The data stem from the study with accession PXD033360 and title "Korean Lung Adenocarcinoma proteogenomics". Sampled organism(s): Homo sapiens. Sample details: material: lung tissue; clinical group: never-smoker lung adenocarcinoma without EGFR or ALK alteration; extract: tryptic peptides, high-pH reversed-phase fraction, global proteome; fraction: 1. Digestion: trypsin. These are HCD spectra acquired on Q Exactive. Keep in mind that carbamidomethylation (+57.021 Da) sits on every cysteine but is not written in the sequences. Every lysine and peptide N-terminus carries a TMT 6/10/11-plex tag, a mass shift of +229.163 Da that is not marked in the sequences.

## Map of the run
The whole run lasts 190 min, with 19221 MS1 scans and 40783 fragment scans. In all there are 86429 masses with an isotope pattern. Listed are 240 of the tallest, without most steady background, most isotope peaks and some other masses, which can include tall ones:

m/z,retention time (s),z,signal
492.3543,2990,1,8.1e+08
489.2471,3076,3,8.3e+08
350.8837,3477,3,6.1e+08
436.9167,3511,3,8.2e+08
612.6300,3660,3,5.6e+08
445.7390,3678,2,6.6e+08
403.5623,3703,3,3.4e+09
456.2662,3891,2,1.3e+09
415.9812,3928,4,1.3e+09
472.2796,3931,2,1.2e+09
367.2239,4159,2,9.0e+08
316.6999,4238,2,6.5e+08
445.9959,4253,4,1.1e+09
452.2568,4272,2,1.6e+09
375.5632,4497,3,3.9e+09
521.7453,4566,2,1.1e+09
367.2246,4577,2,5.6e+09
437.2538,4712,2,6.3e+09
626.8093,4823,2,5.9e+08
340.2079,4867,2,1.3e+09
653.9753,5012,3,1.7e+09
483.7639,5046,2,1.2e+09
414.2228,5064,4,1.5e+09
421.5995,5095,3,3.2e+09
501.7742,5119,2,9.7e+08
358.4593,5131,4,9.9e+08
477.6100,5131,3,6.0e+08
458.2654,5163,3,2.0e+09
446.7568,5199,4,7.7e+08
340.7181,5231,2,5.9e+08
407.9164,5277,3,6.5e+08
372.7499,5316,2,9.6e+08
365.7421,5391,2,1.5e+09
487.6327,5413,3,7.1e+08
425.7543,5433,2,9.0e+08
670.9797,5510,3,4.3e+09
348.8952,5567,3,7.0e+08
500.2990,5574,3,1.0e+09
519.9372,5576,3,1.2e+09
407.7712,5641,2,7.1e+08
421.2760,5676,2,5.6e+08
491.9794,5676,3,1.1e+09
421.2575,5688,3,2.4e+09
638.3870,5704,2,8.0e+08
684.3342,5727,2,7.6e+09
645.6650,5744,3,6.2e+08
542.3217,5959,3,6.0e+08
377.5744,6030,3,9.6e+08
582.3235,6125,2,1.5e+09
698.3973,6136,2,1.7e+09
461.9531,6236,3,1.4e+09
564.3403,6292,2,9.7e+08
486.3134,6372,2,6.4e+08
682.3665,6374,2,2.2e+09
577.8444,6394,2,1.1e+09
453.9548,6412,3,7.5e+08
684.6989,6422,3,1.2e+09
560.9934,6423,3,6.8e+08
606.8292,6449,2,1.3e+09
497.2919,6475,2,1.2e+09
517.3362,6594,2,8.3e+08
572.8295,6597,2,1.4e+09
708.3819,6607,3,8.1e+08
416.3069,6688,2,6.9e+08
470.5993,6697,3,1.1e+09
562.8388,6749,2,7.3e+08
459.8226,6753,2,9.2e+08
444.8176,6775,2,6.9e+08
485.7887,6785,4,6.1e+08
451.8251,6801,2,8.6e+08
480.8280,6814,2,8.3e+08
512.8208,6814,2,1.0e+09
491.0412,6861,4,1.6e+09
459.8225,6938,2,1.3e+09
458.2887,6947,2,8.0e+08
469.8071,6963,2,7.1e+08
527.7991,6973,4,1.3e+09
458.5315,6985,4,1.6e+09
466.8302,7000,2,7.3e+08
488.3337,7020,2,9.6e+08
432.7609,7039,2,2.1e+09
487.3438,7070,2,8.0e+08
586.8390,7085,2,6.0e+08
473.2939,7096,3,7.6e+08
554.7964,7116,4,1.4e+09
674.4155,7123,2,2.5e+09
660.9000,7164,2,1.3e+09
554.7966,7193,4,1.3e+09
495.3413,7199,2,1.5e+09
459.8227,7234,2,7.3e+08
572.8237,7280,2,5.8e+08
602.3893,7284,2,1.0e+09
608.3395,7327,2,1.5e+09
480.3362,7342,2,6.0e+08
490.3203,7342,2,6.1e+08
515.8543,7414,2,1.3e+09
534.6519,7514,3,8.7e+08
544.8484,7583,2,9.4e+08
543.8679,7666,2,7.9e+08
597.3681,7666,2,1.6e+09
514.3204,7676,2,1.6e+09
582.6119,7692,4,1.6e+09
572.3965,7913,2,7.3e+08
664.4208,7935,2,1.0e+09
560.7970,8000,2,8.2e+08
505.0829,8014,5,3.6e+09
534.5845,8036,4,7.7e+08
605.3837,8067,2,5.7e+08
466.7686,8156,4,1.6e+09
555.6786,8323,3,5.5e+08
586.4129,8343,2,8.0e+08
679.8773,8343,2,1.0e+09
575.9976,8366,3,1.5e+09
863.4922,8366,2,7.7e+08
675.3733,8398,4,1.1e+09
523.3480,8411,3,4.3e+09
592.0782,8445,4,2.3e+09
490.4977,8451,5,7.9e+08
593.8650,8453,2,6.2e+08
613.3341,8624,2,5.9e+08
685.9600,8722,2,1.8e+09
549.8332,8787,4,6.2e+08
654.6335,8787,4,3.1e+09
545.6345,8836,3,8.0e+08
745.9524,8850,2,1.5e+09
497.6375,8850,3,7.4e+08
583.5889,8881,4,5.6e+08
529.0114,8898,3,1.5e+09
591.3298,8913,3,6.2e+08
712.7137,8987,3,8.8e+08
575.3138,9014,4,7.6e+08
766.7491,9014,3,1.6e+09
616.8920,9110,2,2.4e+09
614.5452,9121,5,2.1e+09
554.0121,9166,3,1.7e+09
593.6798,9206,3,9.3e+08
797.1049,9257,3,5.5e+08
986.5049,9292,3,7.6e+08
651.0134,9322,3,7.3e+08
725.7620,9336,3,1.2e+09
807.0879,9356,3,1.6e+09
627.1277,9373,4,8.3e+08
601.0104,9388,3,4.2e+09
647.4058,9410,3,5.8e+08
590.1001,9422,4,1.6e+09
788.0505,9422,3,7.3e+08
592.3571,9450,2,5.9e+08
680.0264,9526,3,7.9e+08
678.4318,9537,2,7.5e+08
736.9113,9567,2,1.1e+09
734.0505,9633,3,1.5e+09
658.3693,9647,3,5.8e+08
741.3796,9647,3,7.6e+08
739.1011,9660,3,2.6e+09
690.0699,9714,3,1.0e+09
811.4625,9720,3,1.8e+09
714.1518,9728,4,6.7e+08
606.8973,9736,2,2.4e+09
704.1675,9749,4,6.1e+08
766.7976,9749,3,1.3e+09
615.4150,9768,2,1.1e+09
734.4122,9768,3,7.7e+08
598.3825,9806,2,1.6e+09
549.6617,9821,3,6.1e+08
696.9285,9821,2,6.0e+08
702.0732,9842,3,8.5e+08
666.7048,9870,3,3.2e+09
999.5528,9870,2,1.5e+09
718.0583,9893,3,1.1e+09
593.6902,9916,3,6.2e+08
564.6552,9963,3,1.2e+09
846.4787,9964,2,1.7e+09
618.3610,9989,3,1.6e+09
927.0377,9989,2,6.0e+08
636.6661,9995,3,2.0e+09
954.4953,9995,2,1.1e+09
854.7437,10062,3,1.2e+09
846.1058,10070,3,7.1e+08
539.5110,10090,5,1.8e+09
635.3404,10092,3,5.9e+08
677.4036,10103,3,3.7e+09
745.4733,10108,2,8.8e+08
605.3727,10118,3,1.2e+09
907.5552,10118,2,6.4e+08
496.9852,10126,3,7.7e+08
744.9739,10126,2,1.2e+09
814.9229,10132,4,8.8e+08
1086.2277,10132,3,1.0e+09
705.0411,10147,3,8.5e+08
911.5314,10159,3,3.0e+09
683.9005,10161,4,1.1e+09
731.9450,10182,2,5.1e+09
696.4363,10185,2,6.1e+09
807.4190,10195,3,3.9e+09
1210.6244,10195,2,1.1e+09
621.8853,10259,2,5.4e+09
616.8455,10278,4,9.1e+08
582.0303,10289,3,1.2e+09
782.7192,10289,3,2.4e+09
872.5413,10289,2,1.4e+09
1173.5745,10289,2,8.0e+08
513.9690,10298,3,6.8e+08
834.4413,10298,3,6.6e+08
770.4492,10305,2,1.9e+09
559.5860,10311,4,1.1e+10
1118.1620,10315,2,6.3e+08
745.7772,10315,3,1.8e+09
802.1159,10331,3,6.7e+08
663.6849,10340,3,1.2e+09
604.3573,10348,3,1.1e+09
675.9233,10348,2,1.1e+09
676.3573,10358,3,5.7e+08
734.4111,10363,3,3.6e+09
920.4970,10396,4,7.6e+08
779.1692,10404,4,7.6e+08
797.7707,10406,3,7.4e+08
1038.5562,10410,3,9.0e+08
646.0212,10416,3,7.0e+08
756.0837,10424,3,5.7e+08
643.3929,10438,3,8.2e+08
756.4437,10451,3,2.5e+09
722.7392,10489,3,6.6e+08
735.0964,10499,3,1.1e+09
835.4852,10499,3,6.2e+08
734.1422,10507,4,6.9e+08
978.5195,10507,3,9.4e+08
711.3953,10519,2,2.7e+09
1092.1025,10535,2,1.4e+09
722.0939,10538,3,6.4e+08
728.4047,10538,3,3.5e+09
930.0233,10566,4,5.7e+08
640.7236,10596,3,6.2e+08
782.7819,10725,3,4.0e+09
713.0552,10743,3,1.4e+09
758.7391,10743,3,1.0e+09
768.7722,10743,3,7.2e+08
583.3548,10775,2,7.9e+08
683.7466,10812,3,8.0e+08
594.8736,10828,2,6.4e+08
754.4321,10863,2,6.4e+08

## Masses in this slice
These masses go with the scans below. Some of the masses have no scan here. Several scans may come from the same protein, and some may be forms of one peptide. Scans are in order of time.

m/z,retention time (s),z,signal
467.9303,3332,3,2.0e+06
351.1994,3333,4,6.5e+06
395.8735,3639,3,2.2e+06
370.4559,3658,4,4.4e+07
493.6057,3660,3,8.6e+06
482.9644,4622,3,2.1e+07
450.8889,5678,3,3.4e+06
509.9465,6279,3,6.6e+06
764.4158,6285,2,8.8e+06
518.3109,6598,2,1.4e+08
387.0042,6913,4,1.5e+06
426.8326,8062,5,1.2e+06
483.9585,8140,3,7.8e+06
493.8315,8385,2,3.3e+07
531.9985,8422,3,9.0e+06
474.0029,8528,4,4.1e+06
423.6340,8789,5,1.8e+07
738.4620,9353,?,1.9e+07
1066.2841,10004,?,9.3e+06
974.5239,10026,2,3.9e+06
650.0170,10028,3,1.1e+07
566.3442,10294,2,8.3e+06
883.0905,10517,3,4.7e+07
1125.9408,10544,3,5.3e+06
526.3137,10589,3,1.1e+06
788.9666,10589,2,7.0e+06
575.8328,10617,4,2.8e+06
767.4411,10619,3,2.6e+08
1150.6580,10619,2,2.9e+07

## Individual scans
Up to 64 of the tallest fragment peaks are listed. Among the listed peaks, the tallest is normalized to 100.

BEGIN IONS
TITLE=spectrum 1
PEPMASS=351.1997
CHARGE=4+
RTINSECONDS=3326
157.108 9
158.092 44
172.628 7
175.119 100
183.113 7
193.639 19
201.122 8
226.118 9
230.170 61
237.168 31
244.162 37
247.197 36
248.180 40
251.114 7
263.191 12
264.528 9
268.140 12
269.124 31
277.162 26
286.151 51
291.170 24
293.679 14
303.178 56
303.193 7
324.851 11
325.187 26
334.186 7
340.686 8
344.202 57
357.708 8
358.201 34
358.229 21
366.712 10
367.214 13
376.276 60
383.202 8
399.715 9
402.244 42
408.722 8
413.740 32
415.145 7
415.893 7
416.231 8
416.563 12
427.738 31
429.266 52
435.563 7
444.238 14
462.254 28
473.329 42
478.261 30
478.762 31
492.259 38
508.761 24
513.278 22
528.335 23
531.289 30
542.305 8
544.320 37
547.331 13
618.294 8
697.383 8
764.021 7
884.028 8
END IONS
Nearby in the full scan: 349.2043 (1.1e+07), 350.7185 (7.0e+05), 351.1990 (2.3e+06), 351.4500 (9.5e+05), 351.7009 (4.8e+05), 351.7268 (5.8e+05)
Peaks accounted for: y1 (175.119), y2 (303.178), y3 (402.244), y4 (531.289), y5²⁺ (344.202), y6²⁺ (408.722), y7²⁺ (444.238), y8²⁺ (508.761), b1²⁺ (193.639), b3²⁺ (293.679), b4²⁺ (358.201), b5³⁺ (291.170), b6³⁺ (334.186), y1-H2O (157.108), y1-NH3 (158.092), y2-NH3 (286.151), y4-H2O (513.278), y6-H2O²⁺ (399.715), b4-H2O (697.383), b5-NH3²⁺ (427.738), b6-NH3²⁺ (492.259), intact tag (230.170)
Top hit: REAEREVQR 99%
From: Periplakin (PPL, O60437)

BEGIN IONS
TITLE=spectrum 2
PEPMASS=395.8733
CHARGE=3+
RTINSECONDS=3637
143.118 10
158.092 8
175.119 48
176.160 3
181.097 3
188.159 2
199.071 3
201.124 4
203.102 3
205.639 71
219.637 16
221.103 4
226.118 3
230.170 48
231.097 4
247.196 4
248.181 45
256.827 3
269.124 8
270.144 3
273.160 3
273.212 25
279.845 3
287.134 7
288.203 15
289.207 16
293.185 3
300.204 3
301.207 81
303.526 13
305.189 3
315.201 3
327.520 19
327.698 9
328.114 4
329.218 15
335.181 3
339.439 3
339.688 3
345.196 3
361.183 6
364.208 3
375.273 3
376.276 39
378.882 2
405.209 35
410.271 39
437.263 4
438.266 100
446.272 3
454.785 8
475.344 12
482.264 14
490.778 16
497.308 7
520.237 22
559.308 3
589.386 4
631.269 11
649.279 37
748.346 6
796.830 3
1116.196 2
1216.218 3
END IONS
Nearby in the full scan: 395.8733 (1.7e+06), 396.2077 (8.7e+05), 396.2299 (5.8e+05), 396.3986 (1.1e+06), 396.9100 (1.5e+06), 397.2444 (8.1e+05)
Peaks accounted for: y1 (175.119), y3 (405.209), y4 (520.237), y5 (649.279), y6 (748.346), b1 (301.207), b2 (438.266), b2²⁺ (219.637), y1-NH3 (158.092), y2-NH3 (287.134), y5-H2O (631.269), a1 (273.212), a2 (410.271), TE-CO internal (203.102), TE internal (231.097), intact tag (230.170)
Top hit: AHVEN[Deamidated]TER 99%
From: Laminin subunit gamma-1 (LAMC1, P11047)

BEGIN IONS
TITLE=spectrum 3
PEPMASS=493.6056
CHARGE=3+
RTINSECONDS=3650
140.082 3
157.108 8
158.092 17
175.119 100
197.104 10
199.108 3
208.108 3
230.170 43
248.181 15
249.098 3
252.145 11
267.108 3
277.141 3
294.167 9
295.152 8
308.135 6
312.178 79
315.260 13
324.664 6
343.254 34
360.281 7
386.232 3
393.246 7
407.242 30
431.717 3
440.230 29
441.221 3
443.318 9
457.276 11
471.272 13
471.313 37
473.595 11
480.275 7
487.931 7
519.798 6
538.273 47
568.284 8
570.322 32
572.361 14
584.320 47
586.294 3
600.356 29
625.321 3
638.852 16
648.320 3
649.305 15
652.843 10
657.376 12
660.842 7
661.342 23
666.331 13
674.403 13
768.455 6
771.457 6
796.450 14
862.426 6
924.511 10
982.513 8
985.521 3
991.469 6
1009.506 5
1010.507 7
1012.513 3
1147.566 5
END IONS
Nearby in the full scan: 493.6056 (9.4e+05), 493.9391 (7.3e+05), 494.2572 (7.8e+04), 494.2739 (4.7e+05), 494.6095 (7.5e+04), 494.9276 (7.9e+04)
Peaks accounted for: y1 (175.119), y2 (312.178), y3 (441.221), y4 (538.273), y5 (666.331), y7²⁺ (440.230), b1 (343.254), b2 (471.313), b3 (600.356), b4 (657.376), b5²⁺ (407.242), b6²⁺ (471.272), b7²⁺ (519.798), b8²⁺ (584.320), b9²⁺ (652.843), y1-H2O (157.108), y1-NH3 (158.092), y2-H2O (294.167), y2-NH3 (295.152), y5-H2O (648.320), y5-NH3 (649.305), y5-H2O²⁺ (324.664), y7-NH3 (862.426), y7-NH3²⁺ (431.717), y8-NH3 (991.469), b5-NH3 (796.450), b6-NH3 (924.511), a1 (315.260), a2 (443.318), a3 (572.361), precursor-NH3³⁺ (487.931), EH-H2O internal (249.098), EH internal (267.108), intact tag (230.170)
Top hit: LQEGRQPEHR 99%
From: Periplakin (PPL, O60437)

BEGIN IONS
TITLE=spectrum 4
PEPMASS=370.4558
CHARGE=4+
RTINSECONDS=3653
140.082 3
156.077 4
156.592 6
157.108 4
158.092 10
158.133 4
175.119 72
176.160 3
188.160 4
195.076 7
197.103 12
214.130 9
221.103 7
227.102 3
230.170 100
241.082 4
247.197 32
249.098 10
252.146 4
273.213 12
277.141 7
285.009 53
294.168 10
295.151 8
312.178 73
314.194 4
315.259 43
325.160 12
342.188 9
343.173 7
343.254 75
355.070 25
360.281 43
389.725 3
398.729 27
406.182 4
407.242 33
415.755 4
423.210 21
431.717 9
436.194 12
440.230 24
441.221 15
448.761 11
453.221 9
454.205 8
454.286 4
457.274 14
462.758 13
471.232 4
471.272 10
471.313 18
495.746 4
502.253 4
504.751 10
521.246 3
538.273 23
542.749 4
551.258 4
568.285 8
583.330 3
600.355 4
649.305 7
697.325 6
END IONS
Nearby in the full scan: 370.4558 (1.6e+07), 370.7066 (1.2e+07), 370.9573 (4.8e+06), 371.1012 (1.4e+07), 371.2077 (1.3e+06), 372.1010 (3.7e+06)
Same neutral mass as scan 3, in a different charge state and at about the same time. Shared peaks include that scan's b3, b5²⁺, b6²⁺, y1, y2, y3, y4 and y7²⁺.
Peaks accounted for: y1 (175.119), y2 (312.178), y2²⁺ (156.592), y3 (441.221), y4 (538.273), y7²⁺ (440.230), y8²⁺ (504.751), b1 (343.254), b2 (471.313), b3 (600.355), b5²⁺ (407.242), b6²⁺ (471.272), y1-H2O (157.108), y1-NH3 (158.092), y2-H2O (294.168), y2-NH3 (295.151), y3-H2O (423.210), y4-NH3 (521.246), y5-NH3 (649.305), y7-NH3²⁺ (431.717), y8-H2O²⁺ (495.746), b2-NH3 (454.286), b3-NH3 (583.330), b5-NH3²⁺ (398.729), b6-NH3²⁺ (462.758), a1 (315.259), GR internal (214.130), PE internal (227.102), EGR-H2O internal (325.160), GRQ internal (342.188), EGR internal (343.173), QEGR internal (471.232), intact tag (230.170)
Top hit: LQEGRQPEHR 99%
From: Periplakin (PPL, O60437)

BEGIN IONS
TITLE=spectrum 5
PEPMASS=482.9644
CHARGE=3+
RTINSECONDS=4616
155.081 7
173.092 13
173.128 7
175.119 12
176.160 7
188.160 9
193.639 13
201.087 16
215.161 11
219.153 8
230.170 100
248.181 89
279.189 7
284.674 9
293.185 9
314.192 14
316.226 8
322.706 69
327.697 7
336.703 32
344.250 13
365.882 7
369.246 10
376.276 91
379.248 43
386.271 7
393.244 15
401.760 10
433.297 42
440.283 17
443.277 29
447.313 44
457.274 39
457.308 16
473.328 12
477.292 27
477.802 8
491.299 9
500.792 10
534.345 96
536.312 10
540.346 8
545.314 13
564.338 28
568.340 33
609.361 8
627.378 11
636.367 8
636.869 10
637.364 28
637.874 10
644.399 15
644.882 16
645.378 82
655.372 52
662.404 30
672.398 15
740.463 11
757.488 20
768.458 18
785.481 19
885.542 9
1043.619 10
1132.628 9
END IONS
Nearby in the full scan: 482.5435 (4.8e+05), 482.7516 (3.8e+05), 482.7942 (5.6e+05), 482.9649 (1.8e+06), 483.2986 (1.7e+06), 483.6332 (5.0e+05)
Peaks accounted for: y1 (376.276), y2 (447.313), y3 (534.345), y4 (662.404), b1 (386.271), b1²⁺ (193.639), b2 (457.308), b3²⁺ (293.185), b4 (672.398), b4²⁺ (336.703), b5 (785.481), b5²⁺ (393.244), b6²⁺ (457.274), b7²⁺ (500.792), b8²⁺ (536.312), y4-H2O (644.399), y4-NH3 (645.378), b2-NH3 (440.283), b3-NH3 (568.340), b3-NH3²⁺ (284.674), b4-NH3 (655.372), b4-H2O²⁺ (327.697), b5-NH3 (768.458), a5 (757.488), precursor-NH3³⁺ (477.292), intact tag (230.170)
Top hit: RAQSLQSAK 99%
From: Periplakin (PPL, O60437)

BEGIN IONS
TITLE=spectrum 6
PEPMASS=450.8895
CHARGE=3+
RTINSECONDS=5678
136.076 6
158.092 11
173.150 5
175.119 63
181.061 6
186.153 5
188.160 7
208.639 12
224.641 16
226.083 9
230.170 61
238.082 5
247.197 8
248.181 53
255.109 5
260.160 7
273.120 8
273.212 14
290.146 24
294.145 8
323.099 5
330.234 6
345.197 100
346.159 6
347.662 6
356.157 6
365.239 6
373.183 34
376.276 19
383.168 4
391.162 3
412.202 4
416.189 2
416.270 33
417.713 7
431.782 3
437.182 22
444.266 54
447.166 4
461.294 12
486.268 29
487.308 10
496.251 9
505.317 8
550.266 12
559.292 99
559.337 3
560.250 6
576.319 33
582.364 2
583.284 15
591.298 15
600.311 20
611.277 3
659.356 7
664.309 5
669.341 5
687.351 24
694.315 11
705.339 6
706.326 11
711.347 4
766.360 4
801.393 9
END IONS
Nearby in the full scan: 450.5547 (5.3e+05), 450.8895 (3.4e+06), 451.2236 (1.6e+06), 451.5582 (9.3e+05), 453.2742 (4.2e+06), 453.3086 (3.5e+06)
Peaks accounted for: y1 (175.119), y2 (290.146), y3 (437.182), y4 (550.266), y5 (664.309), b1 (345.197), b2 (444.266), b3 (559.292), b4 (687.351), b5 (801.393), y1-NH3 (158.092), y2-NH3 (273.120), y3-CH4SO (373.183), y4-CH4SO (486.268), y5-CH4SO (600.311), b4-H2O (669.341), a2 (416.270), a4 (659.356), intact tag (230.170)
Top hit: DVDQNLM[Oxidation]DR 99%
From: Laminin subunit gamma-1 (LAMC1, P11047)

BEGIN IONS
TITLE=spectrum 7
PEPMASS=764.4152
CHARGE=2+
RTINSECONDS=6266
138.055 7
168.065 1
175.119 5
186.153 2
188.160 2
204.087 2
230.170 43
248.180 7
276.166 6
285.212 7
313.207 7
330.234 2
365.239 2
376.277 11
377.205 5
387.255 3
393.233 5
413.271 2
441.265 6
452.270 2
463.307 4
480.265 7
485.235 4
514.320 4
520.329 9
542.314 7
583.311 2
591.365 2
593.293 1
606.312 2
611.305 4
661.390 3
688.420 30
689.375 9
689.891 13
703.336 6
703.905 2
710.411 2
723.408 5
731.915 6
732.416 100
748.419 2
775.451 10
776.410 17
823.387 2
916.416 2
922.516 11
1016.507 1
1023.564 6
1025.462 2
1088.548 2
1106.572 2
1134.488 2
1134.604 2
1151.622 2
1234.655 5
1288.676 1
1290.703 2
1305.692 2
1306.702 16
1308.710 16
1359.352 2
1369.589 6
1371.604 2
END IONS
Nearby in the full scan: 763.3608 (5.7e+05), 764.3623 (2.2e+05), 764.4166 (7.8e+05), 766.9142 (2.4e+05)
Peaks accounted for: y1 (376.277), y2 (463.307), y3 (520.329), y4 (591.365), y5 (688.420), y6 (775.451), y7 (922.516), y8 (1023.564), y9 (1151.622), b1 (377.205), b3 (606.312), y9-NH3 (1134.604), b2-CH4SO (441.265), b3-CH4SO (542.314), b5-CH4SO (776.410), b5-NH3 (823.387), precursor-CH4SO²⁺ (732.416), intact tag (230.170)
Top hit: M[Oxidation]QTFSPAGSK 99%
From: Laminin subunit alpha-5 (LAMA5, O15230)

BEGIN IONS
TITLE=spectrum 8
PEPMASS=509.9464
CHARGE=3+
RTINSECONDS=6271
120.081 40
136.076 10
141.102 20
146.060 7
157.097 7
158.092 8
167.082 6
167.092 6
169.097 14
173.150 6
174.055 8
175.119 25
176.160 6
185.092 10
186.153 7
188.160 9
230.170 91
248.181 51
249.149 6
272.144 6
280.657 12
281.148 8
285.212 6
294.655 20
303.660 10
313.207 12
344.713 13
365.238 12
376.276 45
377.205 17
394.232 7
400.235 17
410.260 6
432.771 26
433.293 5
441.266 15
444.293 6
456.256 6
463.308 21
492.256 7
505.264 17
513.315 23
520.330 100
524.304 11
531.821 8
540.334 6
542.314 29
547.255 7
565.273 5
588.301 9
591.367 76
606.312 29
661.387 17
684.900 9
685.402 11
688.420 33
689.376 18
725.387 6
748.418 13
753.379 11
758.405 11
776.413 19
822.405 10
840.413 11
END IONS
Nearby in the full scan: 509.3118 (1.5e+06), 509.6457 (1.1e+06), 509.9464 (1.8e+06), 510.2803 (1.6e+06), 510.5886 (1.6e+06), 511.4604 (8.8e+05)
Same neutral mass as scan 7, at another charge and at about the same time. The peaks in common include scan 7's b1, b3, y1, y2, y3, y4 and y5.
Peaks accounted for: y1 (376.276), y2 (463.308), y3 (520.330), y4 (591.367), y5 (688.420), y5²⁺ (344.713), b1 (377.205), b2 (505.264), b3 (606.312), b4 (753.379), b5 (840.413), b2-CH4SO (441.266), b3-CH4SO (542.314), b3-H2O (588.301), b5-CH4SO (776.413), b5-H2O (822.405), a4 (725.387), immonium F (120.081), intact tag (230.170)
Top hit: M[Oxidation]QTFSPAGSK 99%
From: Laminin subunit alpha-5 (LAMA5, O15230)

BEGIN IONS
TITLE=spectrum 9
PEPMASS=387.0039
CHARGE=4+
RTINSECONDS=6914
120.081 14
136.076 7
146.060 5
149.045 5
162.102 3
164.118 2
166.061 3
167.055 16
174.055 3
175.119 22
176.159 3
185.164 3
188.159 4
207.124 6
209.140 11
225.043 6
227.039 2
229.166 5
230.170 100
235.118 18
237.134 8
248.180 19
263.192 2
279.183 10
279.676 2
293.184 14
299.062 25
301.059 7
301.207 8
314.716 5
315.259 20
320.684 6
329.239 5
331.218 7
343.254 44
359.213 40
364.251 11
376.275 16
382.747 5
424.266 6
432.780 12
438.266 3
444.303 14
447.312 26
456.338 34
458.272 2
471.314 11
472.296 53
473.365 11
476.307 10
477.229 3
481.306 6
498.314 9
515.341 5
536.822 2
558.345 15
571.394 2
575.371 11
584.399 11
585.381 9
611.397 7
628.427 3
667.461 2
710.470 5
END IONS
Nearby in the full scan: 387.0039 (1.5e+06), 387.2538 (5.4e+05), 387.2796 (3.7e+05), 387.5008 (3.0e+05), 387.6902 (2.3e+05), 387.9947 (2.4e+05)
Peaks accounted for: y1 (175.119), y2 (331.218), y3 (444.303), y4 (515.341), y5 (628.427), y5²⁺ (314.716), y6²⁺ (364.251), y7²⁺ (432.780), y8²⁺ (481.306), b1 (343.254), b2 (456.338), b3 (584.399), y4-NH3 (498.314), y5-NH3 (611.397), y6-NH3 (710.470), y7-NH3²⁺ (424.266), y9-NH3²⁺ (536.822), a1 (315.259), precursor-NH3⁴⁺ (382.747), intact tag (230.170)
Top hit: ILQPHVIALRR 99%
From: Intermembrane lipid transfer protein VPS13A (VPS13A, Q96RL7)

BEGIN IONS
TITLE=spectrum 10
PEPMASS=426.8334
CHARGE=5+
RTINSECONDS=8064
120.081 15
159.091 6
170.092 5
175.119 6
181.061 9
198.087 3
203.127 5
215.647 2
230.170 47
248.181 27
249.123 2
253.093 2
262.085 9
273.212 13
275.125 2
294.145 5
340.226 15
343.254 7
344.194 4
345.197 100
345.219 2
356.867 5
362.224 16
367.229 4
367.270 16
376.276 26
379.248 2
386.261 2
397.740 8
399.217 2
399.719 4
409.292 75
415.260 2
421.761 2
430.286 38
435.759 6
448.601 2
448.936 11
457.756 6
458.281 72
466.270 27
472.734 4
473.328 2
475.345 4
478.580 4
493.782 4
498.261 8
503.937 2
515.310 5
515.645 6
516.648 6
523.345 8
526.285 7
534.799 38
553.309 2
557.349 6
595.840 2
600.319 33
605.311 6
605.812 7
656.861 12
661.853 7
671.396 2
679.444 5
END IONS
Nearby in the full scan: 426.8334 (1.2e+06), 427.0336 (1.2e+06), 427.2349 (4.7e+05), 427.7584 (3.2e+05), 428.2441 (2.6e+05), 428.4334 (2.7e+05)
Peaks accounted for: y1 (376.276), y2 (523.345), y3 (679.444), y3²⁺ (340.226), y4²⁺ (397.740), y5²⁺ (466.270), y6²⁺ (534.799), y6³⁺ (356.867), y8²⁺ (656.861), b1 (345.197), b2 (458.281), b3 (557.349), b4 (671.396), y5-NH3²⁺ (457.756), y6-NH3²⁺ (526.285), a2 (430.286), HD internal (253.093), NM[Oxidation] internal (262.085), HH internal (275.125), immonium F (120.081), intact tag (230.170)
Top hit: DIVNM[Oxidation]LMHHDRFK 98%
From: Glycogen phosphorylase, brain form (PYGB, P11216) (or a close relative)

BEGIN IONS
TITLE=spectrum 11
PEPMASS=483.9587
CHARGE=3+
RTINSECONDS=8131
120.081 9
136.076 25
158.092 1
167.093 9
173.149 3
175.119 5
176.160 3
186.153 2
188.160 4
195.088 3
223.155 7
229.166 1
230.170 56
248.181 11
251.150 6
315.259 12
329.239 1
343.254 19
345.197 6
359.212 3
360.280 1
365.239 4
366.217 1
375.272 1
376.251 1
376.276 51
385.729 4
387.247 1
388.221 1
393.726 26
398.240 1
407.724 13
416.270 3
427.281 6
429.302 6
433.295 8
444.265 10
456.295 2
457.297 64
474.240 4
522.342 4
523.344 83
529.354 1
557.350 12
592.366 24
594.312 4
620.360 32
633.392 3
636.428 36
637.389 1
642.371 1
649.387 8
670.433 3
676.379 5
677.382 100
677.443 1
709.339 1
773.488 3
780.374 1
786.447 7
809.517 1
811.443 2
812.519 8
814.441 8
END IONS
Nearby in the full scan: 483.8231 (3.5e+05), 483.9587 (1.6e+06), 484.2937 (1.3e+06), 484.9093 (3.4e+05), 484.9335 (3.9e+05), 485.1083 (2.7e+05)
Peaks accounted for: y1 (376.276), y2 (523.344), y3 (636.428), y4 (773.488), y4²⁺ (387.247), b1 (343.254), b2 (457.297), b3 (620.360), b4 (677.382), b5 (814.441), b5²⁺ (407.724), a1 (315.259), a2 (429.302), a3 (592.366), a4 (649.387), a5 (786.447), GH-CO internal (167.093), GH internal (195.088), HL-CO internal (223.155), HL internal (251.150), immonium F (120.081), immonium Y (136.076), intact tag (230.170)
Top hit: INYGHLFK 99%
From: Regulator of microtubule dynamics protein 2 (RMDN2, Q96LZ7)

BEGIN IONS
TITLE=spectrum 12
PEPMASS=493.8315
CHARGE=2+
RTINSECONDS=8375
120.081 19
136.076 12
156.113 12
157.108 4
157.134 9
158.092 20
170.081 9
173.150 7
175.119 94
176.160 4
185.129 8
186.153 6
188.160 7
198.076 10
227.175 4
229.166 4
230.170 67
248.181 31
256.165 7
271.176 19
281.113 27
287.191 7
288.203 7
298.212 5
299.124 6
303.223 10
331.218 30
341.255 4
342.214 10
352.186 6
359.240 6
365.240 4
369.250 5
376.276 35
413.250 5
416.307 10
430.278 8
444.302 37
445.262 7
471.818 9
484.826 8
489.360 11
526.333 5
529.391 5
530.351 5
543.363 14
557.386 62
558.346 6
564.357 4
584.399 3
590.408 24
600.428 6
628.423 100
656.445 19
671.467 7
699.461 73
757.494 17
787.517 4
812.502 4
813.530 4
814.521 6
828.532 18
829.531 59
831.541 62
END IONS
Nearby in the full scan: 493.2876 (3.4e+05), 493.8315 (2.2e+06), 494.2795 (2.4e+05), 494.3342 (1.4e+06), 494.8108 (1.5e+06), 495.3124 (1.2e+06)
Peaks accounted for: y1 (175.119), y2 (288.203), y3 (359.240), y4 (430.278), y5 (543.363), y6 (656.445), b1 (331.218), b2 (444.302), b3 (557.386), b4 (628.423), b5 (699.461), y1-H2O (157.108), y1-NH3 (158.092), y2-NH3 (271.176), y3-NH3 (342.214), y4-NH3 (413.250), y5-NH3 (526.333), a1 (303.223), a2 (416.307), a3 (529.391), a4 (600.428), a5 (671.467), precursor-H2O²⁺ (484.826), LA-CO internal (157.134), LA internal (185.129), LL internal (227.175), LAA internal (256.165), LLA internal (298.212), LLAA internal (369.250), intact tag (230.170)
Top hit: TLLAAIR 99%
From: Laminin subunit alpha-5 (LAMA5, O15230)

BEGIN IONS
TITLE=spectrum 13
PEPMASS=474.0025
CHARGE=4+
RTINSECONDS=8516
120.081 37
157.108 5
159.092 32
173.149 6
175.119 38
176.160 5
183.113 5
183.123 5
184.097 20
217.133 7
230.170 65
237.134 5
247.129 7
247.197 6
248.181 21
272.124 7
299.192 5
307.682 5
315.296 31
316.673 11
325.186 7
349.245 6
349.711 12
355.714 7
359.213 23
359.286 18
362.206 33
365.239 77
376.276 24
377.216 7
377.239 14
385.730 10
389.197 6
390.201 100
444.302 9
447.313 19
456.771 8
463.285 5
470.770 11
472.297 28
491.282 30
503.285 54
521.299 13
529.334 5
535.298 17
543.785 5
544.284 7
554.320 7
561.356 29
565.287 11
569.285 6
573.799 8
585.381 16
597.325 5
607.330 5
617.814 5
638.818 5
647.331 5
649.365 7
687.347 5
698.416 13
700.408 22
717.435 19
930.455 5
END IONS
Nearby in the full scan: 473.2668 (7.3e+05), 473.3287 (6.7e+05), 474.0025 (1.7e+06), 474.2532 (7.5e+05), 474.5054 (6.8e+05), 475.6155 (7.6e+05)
Peaks accounted for: y1 (175.119), y4²⁺ (307.682), y5²⁺ (385.730), y8²⁺ (573.799), y9²⁺ (647.331), b1 (390.201), b2 (503.285), y1-H2O (157.108), y4-NH3 (597.325), y5-NH3²⁺ (377.216), y8-NH3²⁺ (565.287), y9-NH3²⁺ (638.818), y10-NH3²⁺ (687.347), a1 (362.206), immonium F (120.081), immonium W (159.092), intact tag (230.170)
Top hit: CLPFFNDRPWRR 99%
From: Laminin subunit gamma-1 (LAMC1, P11047)

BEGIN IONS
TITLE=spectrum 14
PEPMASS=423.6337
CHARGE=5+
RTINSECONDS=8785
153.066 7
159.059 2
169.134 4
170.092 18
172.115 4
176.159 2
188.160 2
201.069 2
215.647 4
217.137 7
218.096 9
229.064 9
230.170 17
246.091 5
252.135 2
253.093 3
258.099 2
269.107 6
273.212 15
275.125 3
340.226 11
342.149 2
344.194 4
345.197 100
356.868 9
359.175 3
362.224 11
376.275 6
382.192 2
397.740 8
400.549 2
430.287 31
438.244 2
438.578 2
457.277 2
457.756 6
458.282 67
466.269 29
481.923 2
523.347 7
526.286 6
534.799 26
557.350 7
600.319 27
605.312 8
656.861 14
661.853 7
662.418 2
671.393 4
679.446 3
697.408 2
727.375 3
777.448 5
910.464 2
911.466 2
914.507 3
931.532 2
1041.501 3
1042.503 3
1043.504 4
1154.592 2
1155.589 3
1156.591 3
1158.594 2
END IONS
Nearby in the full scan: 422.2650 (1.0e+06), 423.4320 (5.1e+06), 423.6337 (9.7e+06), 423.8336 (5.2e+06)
Relative to scan 10, this peptide measures about 16.00 Da lighter. Shared peaks include scan 10's y2, y3, y3²⁺, y4²⁺, y5²⁺, y6²⁺, y6³⁺ and y8²⁺.
Peaks accounted for: y1 (376.275), y2 (523.347), y3 (679.446), y3²⁺ (340.226), y4²⁺ (397.740), y5 (931.532), y5²⁺ (466.269), y6²⁺ (534.799), y6³⁺ (356.868), y7²⁺ (600.319), y7³⁺ (400.549), y8²⁺ (656.861), y8³⁺ (438.244), y9³⁺ (481.923), b1 (345.197), b2 (458.282), b3 (557.350), b4 (671.393), y3-NH3 (662.418), y4-NH3 (777.448), y5-NH3 (914.507), y5-NH3²⁺ (457.756), y6-NH3²⁺ (526.286), a2 (430.287), NM-CO internal (218.096), NM internal (246.091), HD internal (253.093), MH internal (269.107), HH internal (275.125), NML internal (359.175), LMH internal (382.192), intact tag (230.170), y8³⁺ iso1 (438.578)
Top hit: DIVNMLMHHDRFK 99%
From: Glycogen phosphorylase, brain form (PYGB, P11216) (or a close relative)

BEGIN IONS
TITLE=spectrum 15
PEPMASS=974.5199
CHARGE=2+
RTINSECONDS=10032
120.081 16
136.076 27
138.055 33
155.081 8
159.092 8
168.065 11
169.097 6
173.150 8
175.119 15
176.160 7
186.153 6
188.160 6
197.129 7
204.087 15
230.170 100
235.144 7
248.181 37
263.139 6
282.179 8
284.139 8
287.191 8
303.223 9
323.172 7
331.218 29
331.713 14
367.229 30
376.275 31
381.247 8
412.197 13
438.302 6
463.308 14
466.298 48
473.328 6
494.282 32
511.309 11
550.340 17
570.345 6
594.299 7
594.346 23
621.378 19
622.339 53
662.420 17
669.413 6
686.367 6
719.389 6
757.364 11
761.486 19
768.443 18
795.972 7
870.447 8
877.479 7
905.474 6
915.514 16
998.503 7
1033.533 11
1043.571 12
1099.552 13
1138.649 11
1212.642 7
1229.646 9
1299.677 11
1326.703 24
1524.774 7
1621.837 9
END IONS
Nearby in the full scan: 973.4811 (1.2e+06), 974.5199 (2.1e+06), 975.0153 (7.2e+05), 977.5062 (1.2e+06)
Peaks accounted for: y1 (376.275), y2 (463.308), y3 (550.340), y4 (621.378), y5 (768.443), y6 (915.514), y7 (1043.571), y8 (1229.646), y9 (1326.703), b1 (331.218), b2 (494.282), b3 (622.339), b4 (719.389), b5 (905.474), b6 (1033.533), a1 (303.223), a3 (594.346), a5 (877.479), QPW internal (412.197), immonium F (120.081), immonium Y (136.076), immonium W (159.092), intact tag (230.170)
Top hit: TYQPWQFFASSK 99%
From: Laminin subunit alpha-5 (LAMA5, O15230)

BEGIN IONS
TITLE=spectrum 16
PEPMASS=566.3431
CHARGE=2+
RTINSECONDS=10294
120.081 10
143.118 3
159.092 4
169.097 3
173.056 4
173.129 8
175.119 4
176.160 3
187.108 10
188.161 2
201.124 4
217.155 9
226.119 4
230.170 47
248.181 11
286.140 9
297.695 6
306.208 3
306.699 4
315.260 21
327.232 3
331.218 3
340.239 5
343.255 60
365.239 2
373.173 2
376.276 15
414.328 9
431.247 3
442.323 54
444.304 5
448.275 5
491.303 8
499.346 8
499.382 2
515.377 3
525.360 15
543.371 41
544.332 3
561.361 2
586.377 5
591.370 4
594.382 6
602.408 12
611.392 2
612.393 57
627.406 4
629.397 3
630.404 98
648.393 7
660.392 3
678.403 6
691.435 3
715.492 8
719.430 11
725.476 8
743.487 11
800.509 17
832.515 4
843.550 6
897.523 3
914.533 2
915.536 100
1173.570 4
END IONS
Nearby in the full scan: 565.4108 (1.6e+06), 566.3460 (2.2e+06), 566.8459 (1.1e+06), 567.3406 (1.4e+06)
Peaks accounted for: y2 (217.155), b1 (343.255), b2 (442.323), b3 (543.371), b4 (630.404), b5 (743.487), b6 (800.509), b7 (915.536), b3-H2O (525.360), b4-H2O (612.393), b5-H2O (725.476), b7-H2O (897.523), a1 (315.260), a2 (414.328), a3 (515.377), a4 (602.408), a5 (715.492), GD internal (173.056), VT-CO internal (173.129), VT internal (201.124), IGD internal (286.140), SIGD internal (373.173), intact tag (230.170)
Top hit: LVTSIGDVV 99%
From: Glycogen phosphorylase, brain form (PYGB, P11216)

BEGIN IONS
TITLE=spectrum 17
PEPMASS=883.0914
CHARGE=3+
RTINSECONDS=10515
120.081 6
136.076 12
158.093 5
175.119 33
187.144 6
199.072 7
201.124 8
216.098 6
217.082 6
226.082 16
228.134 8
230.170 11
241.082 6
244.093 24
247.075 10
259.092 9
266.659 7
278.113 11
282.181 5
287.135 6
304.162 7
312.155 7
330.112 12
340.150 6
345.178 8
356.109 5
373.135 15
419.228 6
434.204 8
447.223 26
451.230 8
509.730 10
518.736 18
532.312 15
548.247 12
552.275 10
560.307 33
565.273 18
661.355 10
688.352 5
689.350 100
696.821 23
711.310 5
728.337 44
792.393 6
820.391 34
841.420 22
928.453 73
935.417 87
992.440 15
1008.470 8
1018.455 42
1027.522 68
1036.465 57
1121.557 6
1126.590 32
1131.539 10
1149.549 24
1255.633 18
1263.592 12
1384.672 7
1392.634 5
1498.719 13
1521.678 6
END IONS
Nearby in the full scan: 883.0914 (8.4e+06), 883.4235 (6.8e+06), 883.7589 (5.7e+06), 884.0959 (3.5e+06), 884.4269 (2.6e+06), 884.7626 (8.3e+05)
Peaks accounted for: y1 (175.119), y2 (304.162), y3 (451.230), y4 (565.273), y5 (728.337), y6 (841.420), y7 (928.453), y8 (1027.522), y9 (1126.590), y10 (1255.633), y11 (1384.672), y12 (1498.719), b2 (447.223), b3 (560.307), b4 (689.350), b5 (820.391), b6 (935.417), b7 (1036.465), b8 (1149.549), b9 (1263.592), b10 (1392.634), b11 (1521.678), y1-NH3 (158.093), y2-NH3 (287.135), y3-NH3 (434.204), y4-NH3 (548.247), y5-NH3 (711.310), b7-H2O (1018.455), b8-H2O (1131.539), a2 (419.228), a3 (532.312), a4 (661.355), a5 (792.393), a7 (1008.470), a8 (1121.557), DT-H2O internal (199.072), SL internal (201.124), NE-CO internal (216.098), DT internal (217.082), NE-H2O internal (226.082), LN internal (228.134), EE-H2O internal (241.082), NE internal (244.093), MD internal (247.075), EE internal (259.092), YN internal (278.113), NEE internal (373.135), immonium F (120.081), immonium Y (136.076), intact tag (230.170)
Top hit: GCIEMDTLNEEVVSLYNFER 99%
From: Laminin subunit alpha-5 (LAMA5, O15230)

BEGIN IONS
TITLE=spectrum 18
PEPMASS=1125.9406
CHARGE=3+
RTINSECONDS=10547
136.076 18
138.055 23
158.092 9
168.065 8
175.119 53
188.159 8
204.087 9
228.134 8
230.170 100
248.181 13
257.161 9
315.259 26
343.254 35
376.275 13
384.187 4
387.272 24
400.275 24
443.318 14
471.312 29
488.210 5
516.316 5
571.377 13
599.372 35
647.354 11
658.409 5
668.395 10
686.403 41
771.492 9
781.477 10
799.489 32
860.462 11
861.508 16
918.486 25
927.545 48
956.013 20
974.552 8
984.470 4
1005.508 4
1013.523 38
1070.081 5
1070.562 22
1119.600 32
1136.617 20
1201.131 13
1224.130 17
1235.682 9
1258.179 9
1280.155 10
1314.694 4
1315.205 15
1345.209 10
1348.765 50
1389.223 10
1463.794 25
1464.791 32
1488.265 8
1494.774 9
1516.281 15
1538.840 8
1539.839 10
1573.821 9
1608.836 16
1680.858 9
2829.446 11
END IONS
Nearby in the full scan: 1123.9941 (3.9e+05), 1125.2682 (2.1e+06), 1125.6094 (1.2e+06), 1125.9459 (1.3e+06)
Peaks accounted for: y1 (175.119), y3 (387.272), y4 (516.316), y5 (647.354), y7 (860.462), y9 (1136.617), y10 (1235.682), y11 (1348.765), y12 (1463.794), y15²⁺ (918.486), y21²⁺ (1224.130), y27²⁺ (1516.281), b1 (343.254), b2 (400.275), b3 (471.312), b4 (599.372), b5 (686.403), b6 (799.489), b7 (927.545), b13 (1538.840), b16²⁺ (956.013), b17²⁺ (1013.523), b19²⁺ (1119.600), b20²⁺ (1201.131), b22²⁺ (1314.694), y1-NH3 (158.092), y2-NH3 (257.161), b5-H2O (668.395), b6-H2O (781.477), a1 (315.259), a3 (443.318), a4 (571.377), a5 (658.409), a6 (771.492), NL internal (228.134), PTAN internal (384.187), DRTD internal (488.210), immonium Y (136.076), intact tag (230.170), b22²⁺ iso1 (1315.205), y12 iso1 (1464.791), b13 iso1 (1539.839)
Top hit: LGAQSIQPTANLDRTDDLVYLNVMELVR picked at isotope +2 99%
From: Protein-tyrosine kinase 2-beta (PTK2B, Q14289)

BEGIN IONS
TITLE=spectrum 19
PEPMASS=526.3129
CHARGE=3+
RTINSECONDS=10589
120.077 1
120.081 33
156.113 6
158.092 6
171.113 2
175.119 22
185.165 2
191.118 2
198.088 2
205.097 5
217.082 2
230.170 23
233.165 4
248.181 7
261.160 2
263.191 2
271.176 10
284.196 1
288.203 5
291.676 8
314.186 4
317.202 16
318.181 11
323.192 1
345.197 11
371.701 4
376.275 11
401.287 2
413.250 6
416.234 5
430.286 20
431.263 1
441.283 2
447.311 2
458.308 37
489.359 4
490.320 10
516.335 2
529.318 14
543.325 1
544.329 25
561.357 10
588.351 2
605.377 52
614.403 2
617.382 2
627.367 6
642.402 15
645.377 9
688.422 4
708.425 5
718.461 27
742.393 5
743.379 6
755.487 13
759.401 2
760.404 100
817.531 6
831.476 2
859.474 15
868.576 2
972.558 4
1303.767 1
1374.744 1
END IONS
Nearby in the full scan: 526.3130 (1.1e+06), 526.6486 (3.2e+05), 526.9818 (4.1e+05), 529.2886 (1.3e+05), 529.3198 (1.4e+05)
Peaks accounted for: y1 (175.119), y2 (288.203), y3 (401.287), y4 (458.308), y5 (605.377), y6 (718.461), y7 (817.531), b1 (317.202), b2 (430.286), b3 (544.329), b4 (645.377), b5 (760.404), b6 (859.474), b7 (972.558), y1-NH3 (158.092), y2-NH3 (271.176), y4-NH3 (441.283), y5-NH3 (588.351), b4-H2O (627.367), b5-H2O (742.393), b5-NH3 (743.379), a3 (516.335), a4 (617.382), a6 (831.476), GL internal (171.113), FG internal (205.097), TD internal (217.082), LF-CO internal (233.165), LF internal (261.160), GLL internal (284.196), LFG internal (318.181), LFGL internal (431.263), immonium F (120.081), intact tag (230.170)
Top hit: SLNTDVLFGLLR 99%
From: Pre-mRNA-splicing factor ATP-dependent RNA helicase PRP16 (DHX38, Q92620)

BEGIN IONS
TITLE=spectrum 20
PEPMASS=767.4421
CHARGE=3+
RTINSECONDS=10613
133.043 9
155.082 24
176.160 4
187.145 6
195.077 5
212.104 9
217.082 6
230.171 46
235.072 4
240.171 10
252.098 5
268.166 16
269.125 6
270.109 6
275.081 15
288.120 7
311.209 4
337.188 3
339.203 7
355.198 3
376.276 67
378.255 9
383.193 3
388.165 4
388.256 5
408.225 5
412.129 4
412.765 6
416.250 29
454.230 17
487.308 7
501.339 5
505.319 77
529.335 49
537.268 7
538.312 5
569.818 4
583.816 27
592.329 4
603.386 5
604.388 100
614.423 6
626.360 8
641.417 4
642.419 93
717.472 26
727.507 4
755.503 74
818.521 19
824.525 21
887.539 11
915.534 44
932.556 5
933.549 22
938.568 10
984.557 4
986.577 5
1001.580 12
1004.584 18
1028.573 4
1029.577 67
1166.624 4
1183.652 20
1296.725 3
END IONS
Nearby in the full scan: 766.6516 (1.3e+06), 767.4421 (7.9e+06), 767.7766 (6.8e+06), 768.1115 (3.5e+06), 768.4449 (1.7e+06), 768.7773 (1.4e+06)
Peaks accounted for: y1 (376.276), y2 (505.319), y3 (604.388), y4 (717.472), y5 (818.521), y6 (933.549), y7 (1004.584), b1 (416.250), b2 (529.335), b3 (642.419), b4 (755.503), b5 (915.534), b6 (1029.577), b8 (1183.652), b9 (1296.725), y2-H2O (487.308), y7-H2O (986.577), b8-NH3 (1166.624), a1 (388.256), a2 (501.339), a3 (614.423), a4 (727.507), a5 (887.539), a6 (1001.580), PG internal (155.082), NP internal (212.104), DT internal (217.082), PGL internal (268.166), NPG internal (269.125), ADT-H2O internal (270.109), CN internal (275.081), ADT internal (288.120), PGLA internal (339.203), LCN internal (388.165), PGLAD internal (454.230), immonium C(cam) (133.043), intact tag (230.171)
Top hit: WLLLCNPGLADTIVEK 99%
From: Glycogen phosphorylase, brain form (PYGB, P11216)

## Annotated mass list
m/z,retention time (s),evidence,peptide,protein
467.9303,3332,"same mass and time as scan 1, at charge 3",REAEREVQR,PPL
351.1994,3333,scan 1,REAEREVQR,PPL
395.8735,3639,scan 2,AHVEN[Deamidated]TER,LAMC1
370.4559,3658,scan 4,LQEGRQPEHR,PPL
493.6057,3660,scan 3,LQEGRQPEHR,PPL
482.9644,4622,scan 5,RAQSLQSAK,PPL
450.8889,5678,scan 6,DVDQNLM[Oxidation]DR,LAMC1
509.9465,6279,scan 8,M[Oxidation]QTFSPAGSK,LAMA5
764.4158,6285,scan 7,M[Oxidation]QTFSPAGSK,LAMA5
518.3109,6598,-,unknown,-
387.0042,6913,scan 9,ILQPHVIALRR,VPS13A
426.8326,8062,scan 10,DIVNM[Oxidation]LMHHDRFK,PYGB (or a close relative)
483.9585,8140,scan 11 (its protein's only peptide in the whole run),INYGHLFK,RMDN2 (rests on one peptide)
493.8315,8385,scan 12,TLLAAIR,LAMA5
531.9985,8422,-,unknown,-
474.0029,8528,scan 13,CLPFFNDRPWRR,LAMC1
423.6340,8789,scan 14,DIVNMLMHHDRFK,PYGB (or a close relative)
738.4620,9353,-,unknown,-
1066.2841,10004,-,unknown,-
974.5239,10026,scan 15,TYQPWQFFASSK,LAMA5
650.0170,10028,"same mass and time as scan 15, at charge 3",TYQPWQFFASSK,LAMA5
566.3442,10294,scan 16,LVTSIGDVV,PYGB
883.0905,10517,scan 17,GCIEMDTLNEEVVSLYNFER,LAMA5
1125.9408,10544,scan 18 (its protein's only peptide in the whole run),LGAQSIQPTANLDRTDDLVYLNVMELVR picked at isotope +2,PTK2B (rests on one peptide)
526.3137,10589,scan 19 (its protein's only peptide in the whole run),SLNTDVLFGLLR,DHX38 (rests on one peptide)
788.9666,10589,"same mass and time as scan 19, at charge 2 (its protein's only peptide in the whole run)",SLNTDVLFGLLR,DHX38 (rests on one peptide)
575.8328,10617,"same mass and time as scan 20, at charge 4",WLLLCNPGLADTIVEK,PYGB
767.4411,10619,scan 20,WLLLCNPGLADTIVEK,PYGB
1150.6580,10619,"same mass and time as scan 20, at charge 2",WLLLCNPGLADTIVEK,PYGB

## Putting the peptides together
- Scans 1, 3, 4 and 5: 3 peptides of Periplakin (PPL, O60437). These scans cover residues 59-68, 721-729 and 1414-1422 of its 1756 residues.
- Scans 2, 6 and 13: 3 peptides of Laminin subunit gamma-1 (LAMC1, P11047). These scans cover residues 319-330, 1094-1102 and 1136-1143 of its 1609 residues.
- Scans 7, 8, 12, 15 and 17: 4 peptides of Laminin subunit alpha-5 (LAMA5, O15230). These scans cover residues 181-192, 2277-2283, 2472-2481 and 2898-2917 of its 3695 residues.
- Scans 10, 14, 16 and 20: 3 peptides of Glycogen phosphorylase, brain form (PYGB, P11216). These scans cover residues 492-507, 623-631 and 761-773 of its 843 residues. 1 of the peptides could also come from a close relative.